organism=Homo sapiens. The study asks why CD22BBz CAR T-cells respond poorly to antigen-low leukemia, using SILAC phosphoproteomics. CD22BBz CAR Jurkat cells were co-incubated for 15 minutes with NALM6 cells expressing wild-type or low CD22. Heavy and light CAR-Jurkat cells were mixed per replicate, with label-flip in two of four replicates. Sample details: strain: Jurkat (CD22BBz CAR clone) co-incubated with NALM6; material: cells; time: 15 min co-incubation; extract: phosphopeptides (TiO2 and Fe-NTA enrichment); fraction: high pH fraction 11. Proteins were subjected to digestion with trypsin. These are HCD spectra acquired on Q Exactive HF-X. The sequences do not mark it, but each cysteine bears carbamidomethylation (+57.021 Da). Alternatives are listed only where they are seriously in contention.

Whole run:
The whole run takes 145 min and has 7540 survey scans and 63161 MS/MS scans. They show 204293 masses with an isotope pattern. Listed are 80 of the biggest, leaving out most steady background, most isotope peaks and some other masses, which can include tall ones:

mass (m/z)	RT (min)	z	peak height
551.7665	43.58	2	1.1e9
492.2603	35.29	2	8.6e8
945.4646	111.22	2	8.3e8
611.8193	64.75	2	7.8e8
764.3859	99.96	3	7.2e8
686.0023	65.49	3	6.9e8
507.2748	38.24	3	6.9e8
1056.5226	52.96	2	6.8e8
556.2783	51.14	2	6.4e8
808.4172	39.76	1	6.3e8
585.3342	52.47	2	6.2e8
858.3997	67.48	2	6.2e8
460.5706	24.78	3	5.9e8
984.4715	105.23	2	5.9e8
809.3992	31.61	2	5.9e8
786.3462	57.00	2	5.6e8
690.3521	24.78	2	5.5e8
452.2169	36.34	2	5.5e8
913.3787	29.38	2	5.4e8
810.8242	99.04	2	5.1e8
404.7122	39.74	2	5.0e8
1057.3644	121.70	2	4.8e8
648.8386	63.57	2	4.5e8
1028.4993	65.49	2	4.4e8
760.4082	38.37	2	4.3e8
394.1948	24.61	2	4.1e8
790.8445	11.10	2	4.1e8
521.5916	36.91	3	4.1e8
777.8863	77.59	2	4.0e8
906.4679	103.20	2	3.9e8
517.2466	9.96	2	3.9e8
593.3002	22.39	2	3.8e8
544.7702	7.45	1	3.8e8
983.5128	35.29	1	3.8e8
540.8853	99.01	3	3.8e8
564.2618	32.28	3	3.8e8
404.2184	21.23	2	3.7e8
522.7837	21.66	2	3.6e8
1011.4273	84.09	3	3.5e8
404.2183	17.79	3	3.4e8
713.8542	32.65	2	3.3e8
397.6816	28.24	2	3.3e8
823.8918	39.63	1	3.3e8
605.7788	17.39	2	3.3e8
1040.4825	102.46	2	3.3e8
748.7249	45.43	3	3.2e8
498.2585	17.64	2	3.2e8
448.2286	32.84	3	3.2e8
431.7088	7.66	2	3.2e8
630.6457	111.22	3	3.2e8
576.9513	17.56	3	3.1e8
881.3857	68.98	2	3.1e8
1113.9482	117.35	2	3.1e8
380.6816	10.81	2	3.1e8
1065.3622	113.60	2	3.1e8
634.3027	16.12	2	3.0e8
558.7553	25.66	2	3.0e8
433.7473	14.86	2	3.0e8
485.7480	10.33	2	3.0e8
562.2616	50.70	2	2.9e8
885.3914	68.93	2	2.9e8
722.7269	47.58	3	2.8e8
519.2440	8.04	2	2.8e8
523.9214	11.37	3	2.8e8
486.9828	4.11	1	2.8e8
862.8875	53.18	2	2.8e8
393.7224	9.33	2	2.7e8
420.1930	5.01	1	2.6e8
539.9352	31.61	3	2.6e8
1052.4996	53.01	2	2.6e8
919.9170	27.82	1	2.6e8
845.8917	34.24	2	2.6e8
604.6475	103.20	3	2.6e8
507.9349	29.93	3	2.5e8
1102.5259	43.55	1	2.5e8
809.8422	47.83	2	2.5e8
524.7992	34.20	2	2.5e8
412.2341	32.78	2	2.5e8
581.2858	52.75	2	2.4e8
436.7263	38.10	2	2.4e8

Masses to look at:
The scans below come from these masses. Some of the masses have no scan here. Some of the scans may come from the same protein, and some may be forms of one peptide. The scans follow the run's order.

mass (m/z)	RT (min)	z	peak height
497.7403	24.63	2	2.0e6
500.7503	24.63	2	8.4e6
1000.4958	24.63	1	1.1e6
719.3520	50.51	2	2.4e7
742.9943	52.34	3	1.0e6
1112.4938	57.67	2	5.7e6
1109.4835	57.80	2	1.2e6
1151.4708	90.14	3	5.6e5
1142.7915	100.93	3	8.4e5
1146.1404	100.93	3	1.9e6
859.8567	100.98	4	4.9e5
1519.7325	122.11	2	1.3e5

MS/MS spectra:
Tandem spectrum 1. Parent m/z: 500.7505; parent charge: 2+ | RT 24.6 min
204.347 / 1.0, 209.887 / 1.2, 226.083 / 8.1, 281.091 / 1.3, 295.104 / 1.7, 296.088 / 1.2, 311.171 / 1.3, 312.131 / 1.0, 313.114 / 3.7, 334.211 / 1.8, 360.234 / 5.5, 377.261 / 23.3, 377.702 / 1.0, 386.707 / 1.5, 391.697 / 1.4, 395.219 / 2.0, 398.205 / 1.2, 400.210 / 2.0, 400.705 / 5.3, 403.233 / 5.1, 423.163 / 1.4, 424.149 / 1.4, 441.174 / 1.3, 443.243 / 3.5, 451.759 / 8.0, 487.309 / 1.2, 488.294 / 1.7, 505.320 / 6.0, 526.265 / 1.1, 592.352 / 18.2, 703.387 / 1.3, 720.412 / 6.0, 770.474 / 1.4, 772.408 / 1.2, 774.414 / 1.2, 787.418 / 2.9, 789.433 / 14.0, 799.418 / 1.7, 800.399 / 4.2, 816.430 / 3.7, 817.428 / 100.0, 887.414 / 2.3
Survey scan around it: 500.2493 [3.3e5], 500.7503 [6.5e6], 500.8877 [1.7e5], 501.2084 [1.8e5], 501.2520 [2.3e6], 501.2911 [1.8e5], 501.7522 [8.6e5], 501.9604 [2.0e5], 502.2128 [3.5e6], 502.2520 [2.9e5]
Fragment annotation:
- 377.26: y3
- 505.32: y4
- 592.35: y5
- 720.41: y6
- 887.41: y7
- 281.09: b2
- 360.23: y3-NH3
- 487.31: y4-H2O
- 488.29: y4-NH3
- 703.39: y6-NH3
- 789.43: y7-H3PO4
- 395.22: y7-H3PO4 2+
- 311.17: b3-H3PO4
- 398.21: b4-H3PO4
- 526.27: b5-H3PO4
- 451.76: p-H3PO4 2+
Best match: IS[Phospho]QSQPVR[Label:13C(6)] [0.99]
Protein: E3 ubiquitin-protein ligase UBR5 (UBR5, O95071)

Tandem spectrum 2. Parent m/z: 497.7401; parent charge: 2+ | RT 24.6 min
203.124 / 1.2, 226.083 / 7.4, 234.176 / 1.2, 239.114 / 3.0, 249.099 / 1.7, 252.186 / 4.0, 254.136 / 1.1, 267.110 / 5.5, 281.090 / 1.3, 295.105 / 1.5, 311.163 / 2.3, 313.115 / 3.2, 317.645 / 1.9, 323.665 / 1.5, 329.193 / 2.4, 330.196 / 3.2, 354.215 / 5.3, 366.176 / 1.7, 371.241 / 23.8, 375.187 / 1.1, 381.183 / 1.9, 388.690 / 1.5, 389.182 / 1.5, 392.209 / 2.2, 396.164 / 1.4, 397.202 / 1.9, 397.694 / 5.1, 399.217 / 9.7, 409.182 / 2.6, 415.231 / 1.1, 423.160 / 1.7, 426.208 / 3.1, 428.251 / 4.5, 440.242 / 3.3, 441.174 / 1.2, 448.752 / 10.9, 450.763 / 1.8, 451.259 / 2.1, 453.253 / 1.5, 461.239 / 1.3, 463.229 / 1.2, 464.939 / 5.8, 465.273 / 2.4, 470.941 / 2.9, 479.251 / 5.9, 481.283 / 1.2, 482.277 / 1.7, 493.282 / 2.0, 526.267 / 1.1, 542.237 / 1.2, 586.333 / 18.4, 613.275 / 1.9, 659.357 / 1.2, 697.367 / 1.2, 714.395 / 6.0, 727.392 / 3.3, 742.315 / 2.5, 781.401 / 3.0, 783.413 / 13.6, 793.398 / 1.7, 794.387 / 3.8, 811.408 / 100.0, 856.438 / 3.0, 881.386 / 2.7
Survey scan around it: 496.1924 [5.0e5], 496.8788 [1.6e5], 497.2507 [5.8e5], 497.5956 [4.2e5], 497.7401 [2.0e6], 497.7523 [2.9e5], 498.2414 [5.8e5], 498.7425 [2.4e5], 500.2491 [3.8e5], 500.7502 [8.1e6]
Against scan 1, the neutral mass is about 6.02 Da lighter. Shared peaks include scan 1's b2. Moved by the same mass: scan 1's y3 to 371.24, y5 to 586.33, y6 to 714.40, y7 to 881.39.
Fragment annotation:
- 371.24: y3
- 586.33: y5
- 714.40: y6
- 881.39: y7
- 281.09: b2
- 354.22: y3-NH3
- 482.28: y4-NH3
- 697.37: y6-NH3
- 783.41: y7-H3PO4
- 392.21: y7-H3PO4 2+
- 526.27: b5-H3PO4
- 448.75: p-H3PO4 2+
Best match: IS[Phospho]QSQPVR [0.99]
Protein: E3 ubiquitin-protein ligase UBR5 (UBR5, O95071)

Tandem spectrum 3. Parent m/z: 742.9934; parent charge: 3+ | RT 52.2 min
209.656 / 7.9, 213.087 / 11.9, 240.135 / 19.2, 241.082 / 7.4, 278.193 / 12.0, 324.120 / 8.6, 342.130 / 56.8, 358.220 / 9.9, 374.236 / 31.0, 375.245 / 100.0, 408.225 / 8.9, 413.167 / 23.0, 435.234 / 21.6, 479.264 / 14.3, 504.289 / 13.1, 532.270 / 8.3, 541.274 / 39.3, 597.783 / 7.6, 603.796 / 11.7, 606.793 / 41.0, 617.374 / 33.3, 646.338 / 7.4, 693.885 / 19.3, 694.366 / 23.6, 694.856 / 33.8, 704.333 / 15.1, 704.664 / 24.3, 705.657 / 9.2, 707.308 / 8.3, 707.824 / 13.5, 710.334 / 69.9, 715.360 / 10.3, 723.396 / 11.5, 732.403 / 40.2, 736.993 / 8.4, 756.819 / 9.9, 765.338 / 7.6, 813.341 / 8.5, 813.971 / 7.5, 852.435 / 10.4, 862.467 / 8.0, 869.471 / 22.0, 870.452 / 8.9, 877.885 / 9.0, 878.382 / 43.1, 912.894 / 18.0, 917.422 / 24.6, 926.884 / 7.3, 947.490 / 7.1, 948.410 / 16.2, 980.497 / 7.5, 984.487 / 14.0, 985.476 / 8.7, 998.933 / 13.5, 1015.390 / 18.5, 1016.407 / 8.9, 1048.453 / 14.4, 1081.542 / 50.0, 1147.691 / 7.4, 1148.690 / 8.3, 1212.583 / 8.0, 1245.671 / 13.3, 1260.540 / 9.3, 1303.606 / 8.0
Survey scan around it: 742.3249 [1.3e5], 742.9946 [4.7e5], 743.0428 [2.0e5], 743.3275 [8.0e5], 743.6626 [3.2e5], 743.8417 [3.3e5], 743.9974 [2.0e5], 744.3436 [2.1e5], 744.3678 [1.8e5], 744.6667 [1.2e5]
Fragment annotation:
- 278.19: y2
- 375.25: y3
- 504.29: y4
- 617.37: y5
- 732.40: y6
- 435.23: y7 2+
- 984.49: y8
- 1081.54: y9
- 541.27: y9 2+
- 1212.58: y10
- 606.79: y10 2+
- 707.82: y12 2+
- 765.34: y13 2+
- 878.38: y15 2+
- 813.34: b7
- 1015.39: b9
- 358.22: y3-NH3
- 852.44: y7-NH3
- 532.27: y9-H2O 2+
- 912.89: y16-H3PO4 2+
- 948.41: y17-H3PO4 2+
- 998.93: y18-H3PO4 2+
- 374.24: b4-H3PO4
- 715.36: b7-H3PO4
- 917.42: b9-H3PO4
- 1048.45: b10-H3PO4
- 1260.54: b12-H3PO4
- 756.82: b14-H3PO4 2+
- 877.89: b16-H3PO4 2+
- 710.33: p-H3PO4 3+
- 736.99: p-H2O 3+
- 213.09: int(PD)
- 324.12: int(PED-H2O)
- 342.13: int(PED)
Best match: K[Label:2H(4)]TAS[Phospho]PEDSDMPDHDLEPPR[Label:13C(6)] [0.98]
Protein: E3 ubiquitin-protein ligase UBR5 (UBR5, O95071)

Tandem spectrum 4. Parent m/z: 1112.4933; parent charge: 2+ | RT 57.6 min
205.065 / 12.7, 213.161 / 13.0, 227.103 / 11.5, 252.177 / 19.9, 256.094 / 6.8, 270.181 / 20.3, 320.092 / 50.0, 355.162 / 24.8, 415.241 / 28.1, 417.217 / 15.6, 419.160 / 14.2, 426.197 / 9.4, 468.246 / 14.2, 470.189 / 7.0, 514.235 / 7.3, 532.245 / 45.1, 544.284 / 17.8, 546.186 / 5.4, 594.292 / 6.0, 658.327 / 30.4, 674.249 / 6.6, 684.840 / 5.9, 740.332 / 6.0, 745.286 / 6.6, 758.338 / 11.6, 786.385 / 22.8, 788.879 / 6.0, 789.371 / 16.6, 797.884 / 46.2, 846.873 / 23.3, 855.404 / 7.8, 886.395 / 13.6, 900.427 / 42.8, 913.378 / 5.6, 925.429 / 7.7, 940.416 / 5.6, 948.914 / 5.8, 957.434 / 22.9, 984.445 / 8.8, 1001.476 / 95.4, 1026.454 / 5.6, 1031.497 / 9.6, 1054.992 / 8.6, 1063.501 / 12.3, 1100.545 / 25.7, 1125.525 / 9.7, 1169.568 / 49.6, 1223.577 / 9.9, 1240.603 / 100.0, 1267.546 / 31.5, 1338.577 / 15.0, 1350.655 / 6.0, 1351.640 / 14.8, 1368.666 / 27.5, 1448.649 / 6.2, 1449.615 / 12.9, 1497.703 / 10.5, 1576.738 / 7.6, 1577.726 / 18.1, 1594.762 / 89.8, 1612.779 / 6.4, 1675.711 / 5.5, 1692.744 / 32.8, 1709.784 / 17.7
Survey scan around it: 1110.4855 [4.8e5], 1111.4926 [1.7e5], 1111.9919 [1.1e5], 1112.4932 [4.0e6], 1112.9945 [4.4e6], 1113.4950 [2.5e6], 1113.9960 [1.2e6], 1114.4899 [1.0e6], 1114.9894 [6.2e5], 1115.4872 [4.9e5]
Fragment annotation:
- 252.18: y2
- 415.24: y3
- 544.28: y4
- 658.33: y5
- 786.39: y6
- 900.43: y7
- 1001.48: y8
- 1100.55: y9
- 1267.55: y10
- 1338.58: y11
- 1692.74: y14
- 846.87: y14 2+
- 213.16: b2
- 270.18: b3
- 417.22: b4
- 532.25: b5
- 758.34: b7
- 886.40: b8
- 957.43: b9
- 984.45: y8-NH3
- 1169.57: y10-H3PO4
- 1240.60: y11-H3PO4
- 1368.67: y12-H3PO4
- 1449.62: y12-NH3
- 684.84: y12-H3PO4 2+
- 1497.70: y13-H3PO4
- 1594.76: y14-H3PO4
- 1675.71: y14-NH3
- 797.88: y14-H3PO4 2+
- 1709.78: y15-H3PO4
- 855.40: y15-H3PO4 2+
- 468.25: b5-CH4SO
- 514.24: b5-H2O
- 740.33: b7-H2O
- 940.42: b9-NH3
- 1026.45: b10-H3PO4
- 1125.53: b11-H3PO4
- 1063.50: p-H3PO4 2+
- 205.07: int(GM[Oxidation])
- 227.10: int(PE)
- 320.09: int(GM[Oxidation]D)
- 355.16: int(PEQ)
- 419.16: int(VGM[Oxidation]D)
- 426.20: int(PEQA)
- 470.19: int(DPEQ)
Best match: LVGM[Oxidation]DPEQAS[Phospho]VTNQNEYAR[Label:13C(6)] [0.99]
Protein: Palmitoyltransferase ZDHHC20 (ZDHHC20, Q5W0Z9)

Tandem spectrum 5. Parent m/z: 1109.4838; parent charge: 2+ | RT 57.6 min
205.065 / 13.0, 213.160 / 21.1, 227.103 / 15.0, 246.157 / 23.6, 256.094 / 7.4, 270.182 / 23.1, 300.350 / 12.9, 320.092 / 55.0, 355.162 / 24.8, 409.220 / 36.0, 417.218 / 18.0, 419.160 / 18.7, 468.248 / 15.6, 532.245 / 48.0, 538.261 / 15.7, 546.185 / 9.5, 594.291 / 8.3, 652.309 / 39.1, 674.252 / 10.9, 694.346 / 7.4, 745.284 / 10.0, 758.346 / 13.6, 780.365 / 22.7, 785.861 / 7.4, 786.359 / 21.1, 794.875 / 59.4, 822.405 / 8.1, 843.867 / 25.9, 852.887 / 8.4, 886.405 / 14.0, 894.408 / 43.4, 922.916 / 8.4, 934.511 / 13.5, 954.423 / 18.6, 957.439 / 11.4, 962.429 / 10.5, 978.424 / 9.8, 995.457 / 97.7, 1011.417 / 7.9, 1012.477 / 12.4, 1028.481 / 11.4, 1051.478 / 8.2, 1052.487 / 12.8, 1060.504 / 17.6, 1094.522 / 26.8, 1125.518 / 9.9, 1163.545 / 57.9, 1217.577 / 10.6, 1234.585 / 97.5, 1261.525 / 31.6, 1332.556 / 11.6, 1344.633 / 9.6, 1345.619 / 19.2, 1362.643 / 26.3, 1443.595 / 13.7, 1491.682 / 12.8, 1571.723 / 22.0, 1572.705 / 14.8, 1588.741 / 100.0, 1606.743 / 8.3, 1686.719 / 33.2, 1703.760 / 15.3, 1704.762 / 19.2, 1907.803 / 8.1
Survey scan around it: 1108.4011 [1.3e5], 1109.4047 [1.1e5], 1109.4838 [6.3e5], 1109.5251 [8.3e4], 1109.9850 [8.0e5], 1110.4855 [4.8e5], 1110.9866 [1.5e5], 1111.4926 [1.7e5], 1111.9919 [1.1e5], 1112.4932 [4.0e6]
Relative to scan 4, this peptide measures about 6.02 Da lighter. The peaks in common include that scan's b2, b3, b4, b5, b7, b8 and b9. Moved by the same mass: that scan's y2 to 246.16, y3 to 409.22, y4 to 538.26, y5 to 652.31, y6 to 780.37.
Fragment annotation:
- 246.16: y2
- 409.22: y3
- 538.26: y4
- 652.31: y5
- 780.37: y6
- 894.41: y7
- 995.46: y8
- 1094.52: y9
- 1261.53: y10
- 1332.56: y11
- 1686.72: y14
- 843.87: y14 2+
- 213.16: b2
- 270.18: b3
- 417.22: b4
- 532.25: b5
- 758.35: b7
- 886.41: b8
- 957.44: b9
- 978.42: y8-NH3
- 1163.55: y10-H3PO4
- 1234.59: y11-H3PO4
- 1362.64: y12-H3PO4
- 1443.60: y12-NH3
- 1491.68: y13-H3PO4
- 1588.74: y14-H3PO4
- 794.88: y14-H3PO4 2+
- 1703.76: y15-H3PO4
- 954.42: y17-H3PO4 2+
- 468.25: b5-CH4SO
- 694.35: b7-CH4SO
- 822.41: b8-CH4SO
- 1125.52: b11-H3PO4
- 205.07: int(GM[Oxidation])
- 227.10: int(PE)
- 320.09: int(GM[Oxidation]D)
- 355.16: int(PEQ)
- 419.16: int(VGM[Oxidation]D)
- 1704.76: y15-H3PO4 isotope
Best match: LVGM[Oxidation]DPEQAS[Phospho]VTNQNEYAR [0.99]
Protein: Palmitoyltransferase ZDHHC20 (ZDHHC20, Q5W0Z9)

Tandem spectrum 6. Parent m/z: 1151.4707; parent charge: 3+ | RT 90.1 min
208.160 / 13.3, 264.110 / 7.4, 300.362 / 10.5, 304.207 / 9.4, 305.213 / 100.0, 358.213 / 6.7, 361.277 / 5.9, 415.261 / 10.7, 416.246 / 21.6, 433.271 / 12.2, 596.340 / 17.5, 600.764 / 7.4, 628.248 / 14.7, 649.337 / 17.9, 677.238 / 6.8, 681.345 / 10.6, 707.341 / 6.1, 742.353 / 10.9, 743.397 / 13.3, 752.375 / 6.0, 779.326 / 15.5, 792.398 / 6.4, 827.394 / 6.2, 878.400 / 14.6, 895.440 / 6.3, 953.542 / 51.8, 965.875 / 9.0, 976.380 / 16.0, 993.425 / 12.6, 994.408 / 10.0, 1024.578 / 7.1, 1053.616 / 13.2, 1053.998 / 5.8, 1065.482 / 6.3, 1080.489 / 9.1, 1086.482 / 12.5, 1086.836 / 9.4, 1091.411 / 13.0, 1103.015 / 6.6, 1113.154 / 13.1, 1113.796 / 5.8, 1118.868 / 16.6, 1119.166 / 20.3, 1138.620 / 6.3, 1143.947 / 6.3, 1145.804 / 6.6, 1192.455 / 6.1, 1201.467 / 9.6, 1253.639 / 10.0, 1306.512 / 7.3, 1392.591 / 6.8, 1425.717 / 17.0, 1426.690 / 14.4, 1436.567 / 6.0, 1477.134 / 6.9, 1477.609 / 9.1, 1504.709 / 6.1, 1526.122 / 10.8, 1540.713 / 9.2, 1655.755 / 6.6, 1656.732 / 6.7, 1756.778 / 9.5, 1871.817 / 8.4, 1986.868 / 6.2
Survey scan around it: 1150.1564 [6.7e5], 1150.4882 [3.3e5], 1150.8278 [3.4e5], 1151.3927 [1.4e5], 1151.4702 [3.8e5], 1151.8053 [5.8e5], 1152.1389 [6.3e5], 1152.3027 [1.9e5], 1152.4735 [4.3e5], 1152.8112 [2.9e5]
Fragment annotation:
- 208.16: y2
- 305.21: y3
- 433.27: y4
- 596.34: y5
- 743.40: y6
- 953.54: y8
- 1024.58: y9
- 1138.62: y10
- 1253.64: y11
- 1425.72: y13
- 1540.71: y14
- 1655.76: y15
- 1756.78: y16
- 1871.82: y17
- 1986.87: y18
- 976.38: b8
- 1091.41: b9
- 677.24: b11 2+
- 415.26: y4-H2O
- 416.25: y4-NH3
- 264.11: b3-H3PO4
- 779.33: b7-H3PO4
- 878.40: b8-H3PO4
- 993.43: b9-H3PO4
- 628.25: b11-H3PO4 2+
- 1201.47: b22-H3PO4 2+
- 1306.51: b24-H3PO4 2+
- 1145.80: p-NH3 3+
- 358.21: int(PLF)
- 649.34: int(PLFYQ)
Best match: HGS[Phospho]S[Phospho]R[Label:13C(6)]SVVDM[Oxidation]DLDDTDDGDDNAPLFYQPGK[Label:2H(4)] [0.35] / HGS[Phospho]SR[Label:13C(6)]S[Phospho]VVDM[Oxidation]DLDDTDDGDDNAPLFYQPGK[Label:2H(4)] [0.35] / HGSS[Phospho]R[Label:13C(6)]S[Phospho]VVDM[Oxidation]DLDDTDDGDDNAPLFYQPGK[Label:2H(4)] [0.30]
Localization is not certain.
Protein: E3 ubiquitin-protein ligase UBR5 (UBR5, O95071)

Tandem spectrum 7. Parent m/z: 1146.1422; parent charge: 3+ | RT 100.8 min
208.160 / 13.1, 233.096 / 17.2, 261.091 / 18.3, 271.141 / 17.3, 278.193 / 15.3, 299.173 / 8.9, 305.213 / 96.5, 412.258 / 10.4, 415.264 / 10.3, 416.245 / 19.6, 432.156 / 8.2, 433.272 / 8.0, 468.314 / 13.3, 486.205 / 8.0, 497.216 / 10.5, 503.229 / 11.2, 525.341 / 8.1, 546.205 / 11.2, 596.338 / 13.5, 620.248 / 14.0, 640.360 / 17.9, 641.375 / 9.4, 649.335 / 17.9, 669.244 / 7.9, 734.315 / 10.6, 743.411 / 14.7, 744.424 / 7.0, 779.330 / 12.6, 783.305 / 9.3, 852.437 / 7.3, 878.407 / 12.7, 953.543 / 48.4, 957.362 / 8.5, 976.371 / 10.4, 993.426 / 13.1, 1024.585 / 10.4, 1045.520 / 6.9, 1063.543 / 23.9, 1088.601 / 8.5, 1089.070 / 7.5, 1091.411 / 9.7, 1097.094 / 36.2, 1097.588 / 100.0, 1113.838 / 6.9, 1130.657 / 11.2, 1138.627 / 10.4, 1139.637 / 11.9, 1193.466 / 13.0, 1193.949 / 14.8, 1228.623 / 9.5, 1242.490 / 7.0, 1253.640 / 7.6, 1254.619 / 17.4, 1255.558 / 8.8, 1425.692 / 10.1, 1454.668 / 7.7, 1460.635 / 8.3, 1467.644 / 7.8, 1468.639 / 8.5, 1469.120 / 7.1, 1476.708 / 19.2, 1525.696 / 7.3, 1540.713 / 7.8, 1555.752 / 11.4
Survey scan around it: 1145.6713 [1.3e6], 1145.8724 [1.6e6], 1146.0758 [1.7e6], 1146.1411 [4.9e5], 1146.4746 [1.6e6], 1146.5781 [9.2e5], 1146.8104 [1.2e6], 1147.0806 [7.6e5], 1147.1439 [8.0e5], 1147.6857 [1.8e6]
Fragment annotation:
- 208.16: y2
- 305.21: y3
- 433.27: y4
- 596.34: y5
- 743.41: y6
- 953.54: y8
- 1024.59: y9
- 1138.63: y10
- 1253.64: y11
- 1425.69: y13
- 1540.71: y14
- 1454.67: y26 2+
- 976.37: b8
- 1091.41: b9
- 546.21: b9 2+
- 669.24: b11 2+
- 783.31: b13 2+
- 415.26: y4-H2O
- 416.25: y4-NH3
- 779.33: b7-H3PO4
- 878.41: b8-H3PO4
- 993.43: b9-H3PO4
- 497.22: b9-H3PO4 2+
- 620.25: b11-H3PO4 2+
- 734.32: b13-H3PO4 2+
- 957.36: b17-H3PO4 2+
- 1193.47: b22-H3PO4 2+
- 649.34: int(PLFYQ)
- 1139.64: y10 isotope
Best match: HGS[Phospho]S[Phospho]R[Label:13C(6)]SVVDMDLDDTDDGDDNAPLFYQPGK[Label:2H(4)] [0.35] / HGSS[Phospho]R[Label:13C(6)]S[Phospho]VVDMDLDDTDDGDDNAPLFYQPGK[Label:2H(4)] [0.30] / HGS[Phospho]SR[Label:13C(6)]S[Phospho]VVDMDLDDTDDGDDNAPLFYQPGK[Label:2H(4)] [0.30]
Localization is not certain.
Protein: E3 ubiquitin-protein ligase UBR5 (UBR5, O95071)

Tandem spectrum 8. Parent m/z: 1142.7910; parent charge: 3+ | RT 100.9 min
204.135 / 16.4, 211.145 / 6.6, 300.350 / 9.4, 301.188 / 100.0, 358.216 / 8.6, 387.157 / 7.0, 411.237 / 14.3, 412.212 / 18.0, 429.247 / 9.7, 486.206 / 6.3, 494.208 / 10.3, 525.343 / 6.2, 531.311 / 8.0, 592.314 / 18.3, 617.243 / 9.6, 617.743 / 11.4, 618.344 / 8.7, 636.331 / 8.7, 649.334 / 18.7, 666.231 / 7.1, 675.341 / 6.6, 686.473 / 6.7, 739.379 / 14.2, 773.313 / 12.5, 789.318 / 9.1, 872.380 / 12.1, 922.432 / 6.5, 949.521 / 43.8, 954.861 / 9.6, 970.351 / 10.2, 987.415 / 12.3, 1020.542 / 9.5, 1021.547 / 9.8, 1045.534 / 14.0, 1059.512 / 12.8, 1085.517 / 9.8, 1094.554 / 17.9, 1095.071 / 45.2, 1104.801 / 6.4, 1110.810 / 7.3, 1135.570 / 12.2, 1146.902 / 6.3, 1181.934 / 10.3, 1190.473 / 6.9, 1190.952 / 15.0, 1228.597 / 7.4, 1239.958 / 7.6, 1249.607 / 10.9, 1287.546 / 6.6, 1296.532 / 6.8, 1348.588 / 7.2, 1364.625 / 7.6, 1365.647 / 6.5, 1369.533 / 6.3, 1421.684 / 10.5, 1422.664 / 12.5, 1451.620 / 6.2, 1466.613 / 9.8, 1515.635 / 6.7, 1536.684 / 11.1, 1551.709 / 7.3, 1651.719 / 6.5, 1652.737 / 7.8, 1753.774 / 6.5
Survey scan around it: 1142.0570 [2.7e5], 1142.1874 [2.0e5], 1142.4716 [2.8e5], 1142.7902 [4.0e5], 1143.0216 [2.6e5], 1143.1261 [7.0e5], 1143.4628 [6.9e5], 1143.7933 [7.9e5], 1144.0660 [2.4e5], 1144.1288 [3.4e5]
Fragment annotation:
- 204.14: y2
- 301.19: y3
- 429.25: y4
- 592.31: y5
- 739.38: y6
- 949.52: y8
- 1020.54: y9
- 1249.61: y11
- 1364.63: y12
- 1421.68: y13
- 1536.68: y14
- 1651.72: y15
- 970.35: b8
- 666.23: b11 2+
- 1146.90: b20 2+
- 411.24: y4-H2O
- 412.21: y4-NH3
- 773.31: b7-H3PO4
- 387.16: b7-H3PO4 2+
- 872.38: b8-H3PO4
- 987.42: b9-H3PO4
- 494.21: b9-H3PO4 2+
- 617.24: b11-H3PO4 2+
- 211.15: int(PL)
- 358.22: int(PLF)
- 649.33: int(PLFYQ)
- 617.74: b11-H3PO4 2+ isotope
- 1021.55: y9 isotope
Best match: HGSS[Phospho]RS[Phospho]VVDMDLDDTDDGDDNAPLFYQPGK [0.40] / HGS[Phospho]SRS[Phospho]VVDMDLDDTDDGDDNAPLFYQPGK [0.35] / HGS[Phospho]S[Phospho]RSVVDMDLDDTDDGDDNAPLFYQPGK [0.25]
Localization is not certain.
Protein: E3 ubiquitin-protein ligase UBR5 (UBR5, O95071)

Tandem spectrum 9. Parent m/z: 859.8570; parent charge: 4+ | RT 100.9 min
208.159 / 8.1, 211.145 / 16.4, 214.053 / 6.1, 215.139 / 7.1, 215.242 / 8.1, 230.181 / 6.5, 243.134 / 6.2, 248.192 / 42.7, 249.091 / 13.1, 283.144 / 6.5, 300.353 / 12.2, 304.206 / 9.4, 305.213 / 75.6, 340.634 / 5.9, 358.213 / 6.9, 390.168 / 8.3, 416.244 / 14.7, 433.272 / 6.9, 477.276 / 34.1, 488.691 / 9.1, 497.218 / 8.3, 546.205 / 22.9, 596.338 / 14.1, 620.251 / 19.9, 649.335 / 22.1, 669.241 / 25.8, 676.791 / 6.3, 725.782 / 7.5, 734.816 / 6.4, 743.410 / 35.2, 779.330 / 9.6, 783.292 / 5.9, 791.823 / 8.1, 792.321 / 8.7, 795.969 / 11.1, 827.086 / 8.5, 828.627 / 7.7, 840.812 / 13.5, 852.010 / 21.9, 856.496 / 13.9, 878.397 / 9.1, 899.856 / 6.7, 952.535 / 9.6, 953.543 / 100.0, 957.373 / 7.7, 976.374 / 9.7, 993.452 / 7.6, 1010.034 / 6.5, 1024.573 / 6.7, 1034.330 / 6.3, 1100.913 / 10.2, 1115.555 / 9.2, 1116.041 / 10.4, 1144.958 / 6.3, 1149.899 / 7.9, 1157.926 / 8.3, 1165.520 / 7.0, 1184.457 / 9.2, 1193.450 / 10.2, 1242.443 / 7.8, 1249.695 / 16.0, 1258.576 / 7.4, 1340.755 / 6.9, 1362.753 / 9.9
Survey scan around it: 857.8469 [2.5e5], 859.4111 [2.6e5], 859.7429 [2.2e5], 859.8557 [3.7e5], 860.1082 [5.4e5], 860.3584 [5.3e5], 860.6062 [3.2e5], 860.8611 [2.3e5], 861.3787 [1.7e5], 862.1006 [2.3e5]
Fragment annotation:
- 208.16: y2
- 305.21: y3
- 433.27: y4
- 596.34: y5
- 743.41: y6
- 856.50: y7
- 953.54: y8
- 477.28: y8 2+
- 1024.57: y9
- 976.37: b8
- 488.69: b8 2+
- 546.21: b9 2+
- 669.24: b11 2+
- 725.78: b12 2+
- 783.29: b13 2+
- 840.81: b14 2+
- 1149.90: b20 2+
- 1242.44: b22 2+
- 828.63: b22 3+
- 416.24: y4-NH3
- 340.63: b6-H3PO4 2+
- 779.33: b7-H3PO4
- 390.17: b7-H3PO4 2+
- 878.40: b8-H3PO4
- 497.22: b9-H3PO4 2+
- 620.25: b11-H3PO4 2+
- 676.79: b12-H3PO4 2+
- 791.82: b14-H3PO4 2+
- 899.86: b16-H3PO4 2+
- 957.37: b17-H3PO4 2+
- 1100.91: b20-H3PO4 2+
- 1157.93: b21-H3PO4 2+
- 1193.45: b22-H3PO4 2+
- 211.15: int(PL)
- 358.21: int(PLF)
- 649.34: int(PLFYQ)
- 792.32: b14-H3PO4 2+ isotope
Best match: HGSS[Phospho]R[Label:13C(6)]S[Phospho]VVDMDLDDTDDGDDNAPLFYQPGK[Label:2H(4)] [0.40] / HGS[Phospho]SR[Label:13C(6)]S[Phospho]VVDMDLDDTDDGDDNAPLFYQPGK[Label:2H(4)] [0.35] / HGS[Phospho]S[Phospho]R[Label:13C(6)]SVVDMDLDDTDDGDDNAPLFYQPGK[Label:2H(4)] [0.20]
Localization is not certain.
Protein: E3 ubiquitin-protein ligase UBR5 (UBR5, O95071)

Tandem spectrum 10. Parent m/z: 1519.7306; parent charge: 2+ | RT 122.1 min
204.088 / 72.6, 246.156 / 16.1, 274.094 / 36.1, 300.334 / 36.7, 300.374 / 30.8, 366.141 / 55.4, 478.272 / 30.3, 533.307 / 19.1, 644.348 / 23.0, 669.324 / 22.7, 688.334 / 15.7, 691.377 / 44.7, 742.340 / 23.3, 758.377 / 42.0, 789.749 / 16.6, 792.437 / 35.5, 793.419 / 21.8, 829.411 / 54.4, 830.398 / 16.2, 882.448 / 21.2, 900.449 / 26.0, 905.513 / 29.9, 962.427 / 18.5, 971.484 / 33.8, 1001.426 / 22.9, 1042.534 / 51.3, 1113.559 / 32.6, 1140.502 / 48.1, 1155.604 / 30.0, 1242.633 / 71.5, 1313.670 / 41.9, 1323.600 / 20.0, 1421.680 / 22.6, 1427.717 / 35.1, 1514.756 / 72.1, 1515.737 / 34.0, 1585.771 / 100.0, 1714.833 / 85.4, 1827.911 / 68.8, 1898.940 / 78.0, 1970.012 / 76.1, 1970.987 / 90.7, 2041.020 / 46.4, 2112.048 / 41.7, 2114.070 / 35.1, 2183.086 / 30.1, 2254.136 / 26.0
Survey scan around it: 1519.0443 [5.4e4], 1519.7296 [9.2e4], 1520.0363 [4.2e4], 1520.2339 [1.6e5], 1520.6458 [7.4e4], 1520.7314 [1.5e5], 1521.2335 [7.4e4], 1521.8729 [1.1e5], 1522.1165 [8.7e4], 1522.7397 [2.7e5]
Fragment annotation:
- 246.16: y2
- 533.31: y5
- 691.38: y7
- 905.51: y9
- 1155.60: y11
- 1242.63: y12
- 1313.67: y13
- 1427.72: y14
- 1514.76: y15
- 1585.77: y16
- 1714.83: y17
- 1827.91: y18
- 1898.94: y19
- 1970.01: y20
- 2041.02: y21
- 2112.05: y22
- 2183.09: y23
- 2254.14: y24
- 1140.50: b13
- 758.38: b9-H3PO4
- 829.41: b10-H3PO4
- 900.45: b11-H3PO4
- 971.48: b12-H3PO4
- 1042.53: b13-H3PO4
- 1113.56: b14-H3PO4
Best match: SGTIS[Phospho]TSAAAAAAALEASNASSYLTSASSLAR [0.40] / S[Phospho]GTISTSAAAAAAALEASNASSYLTSASSLAR [0.25] / SGT[Phospho]ISTSAAAAAAALEASNASSYLTSASSLAR [0.15] / SGTISTS[Phospho]AAAAAAALEASNASSYLTSASSLAR [0.10]
Localization is not certain.
Protein: E3 ubiquitin-protein ligase UBR5 (UBR5, O95071)

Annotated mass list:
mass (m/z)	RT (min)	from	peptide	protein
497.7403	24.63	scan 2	IS[Phospho]QSQPVR	UBR5
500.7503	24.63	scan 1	IS[Phospho]QSQPVR[Label:13C(6)]	UBR5
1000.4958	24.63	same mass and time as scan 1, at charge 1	IS[Phospho]QSQPVR[Label:13C(6)]	UBR5
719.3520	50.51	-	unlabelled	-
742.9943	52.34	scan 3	K[Label:2H(4)]TAS[Phospho]PEDSDMPDHDLEPPR[Label:13C(6)]	UBR5
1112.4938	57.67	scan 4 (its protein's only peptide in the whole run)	LVGM[Oxidation]DPEQAS[Phospho]VTNQNEYAR[Label:13C(6)]	ZDHHC20 (rests on one peptide)
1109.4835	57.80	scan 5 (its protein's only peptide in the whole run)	LVGM[Oxidation]DPEQAS[Phospho]VTNQNEYAR	ZDHHC20 (rests on one peptide)
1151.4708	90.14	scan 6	HGS[Phospho]S[Phospho]R[Label:13C(6)]SVVDM[Oxidation]DLDDTDDGDDNAPLFYQPGK[Label:2H(4)] (site uncertain)	UBR5
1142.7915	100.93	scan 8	HGSS[Phospho]RS[Phospho]VVDMDLDDTDDGDDNAPLFYQPGK (site uncertain)	UBR5
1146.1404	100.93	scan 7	HGS[Phospho]S[Phospho]R[Label:13C(6)]SVVDMDLDDTDDGDDNAPLFYQPGK[Label:2H(4)] (site uncertain)	UBR5
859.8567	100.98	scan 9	HGSS[Phospho]R[Label:13C(6)]S[Phospho]VVDMDLDDTDDGDDNAPLFYQPGK[Label:2H(4)] (site uncertain)	UBR5
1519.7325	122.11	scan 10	SGTIS[Phospho]TSAAAAAAALEASNASSYLTSASSLAR (site uncertain)	UBR5

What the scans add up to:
- Scans 1, 2, 3, 6, 7, 8, 9 and 10: 4 peptides of E3 ubiquitin-protein ligase UBR5 (UBR5, O95071). These scans cover residues 1305-1323, 1548-1555, 1755-1786 and 2481-2510 of its 2799 residues.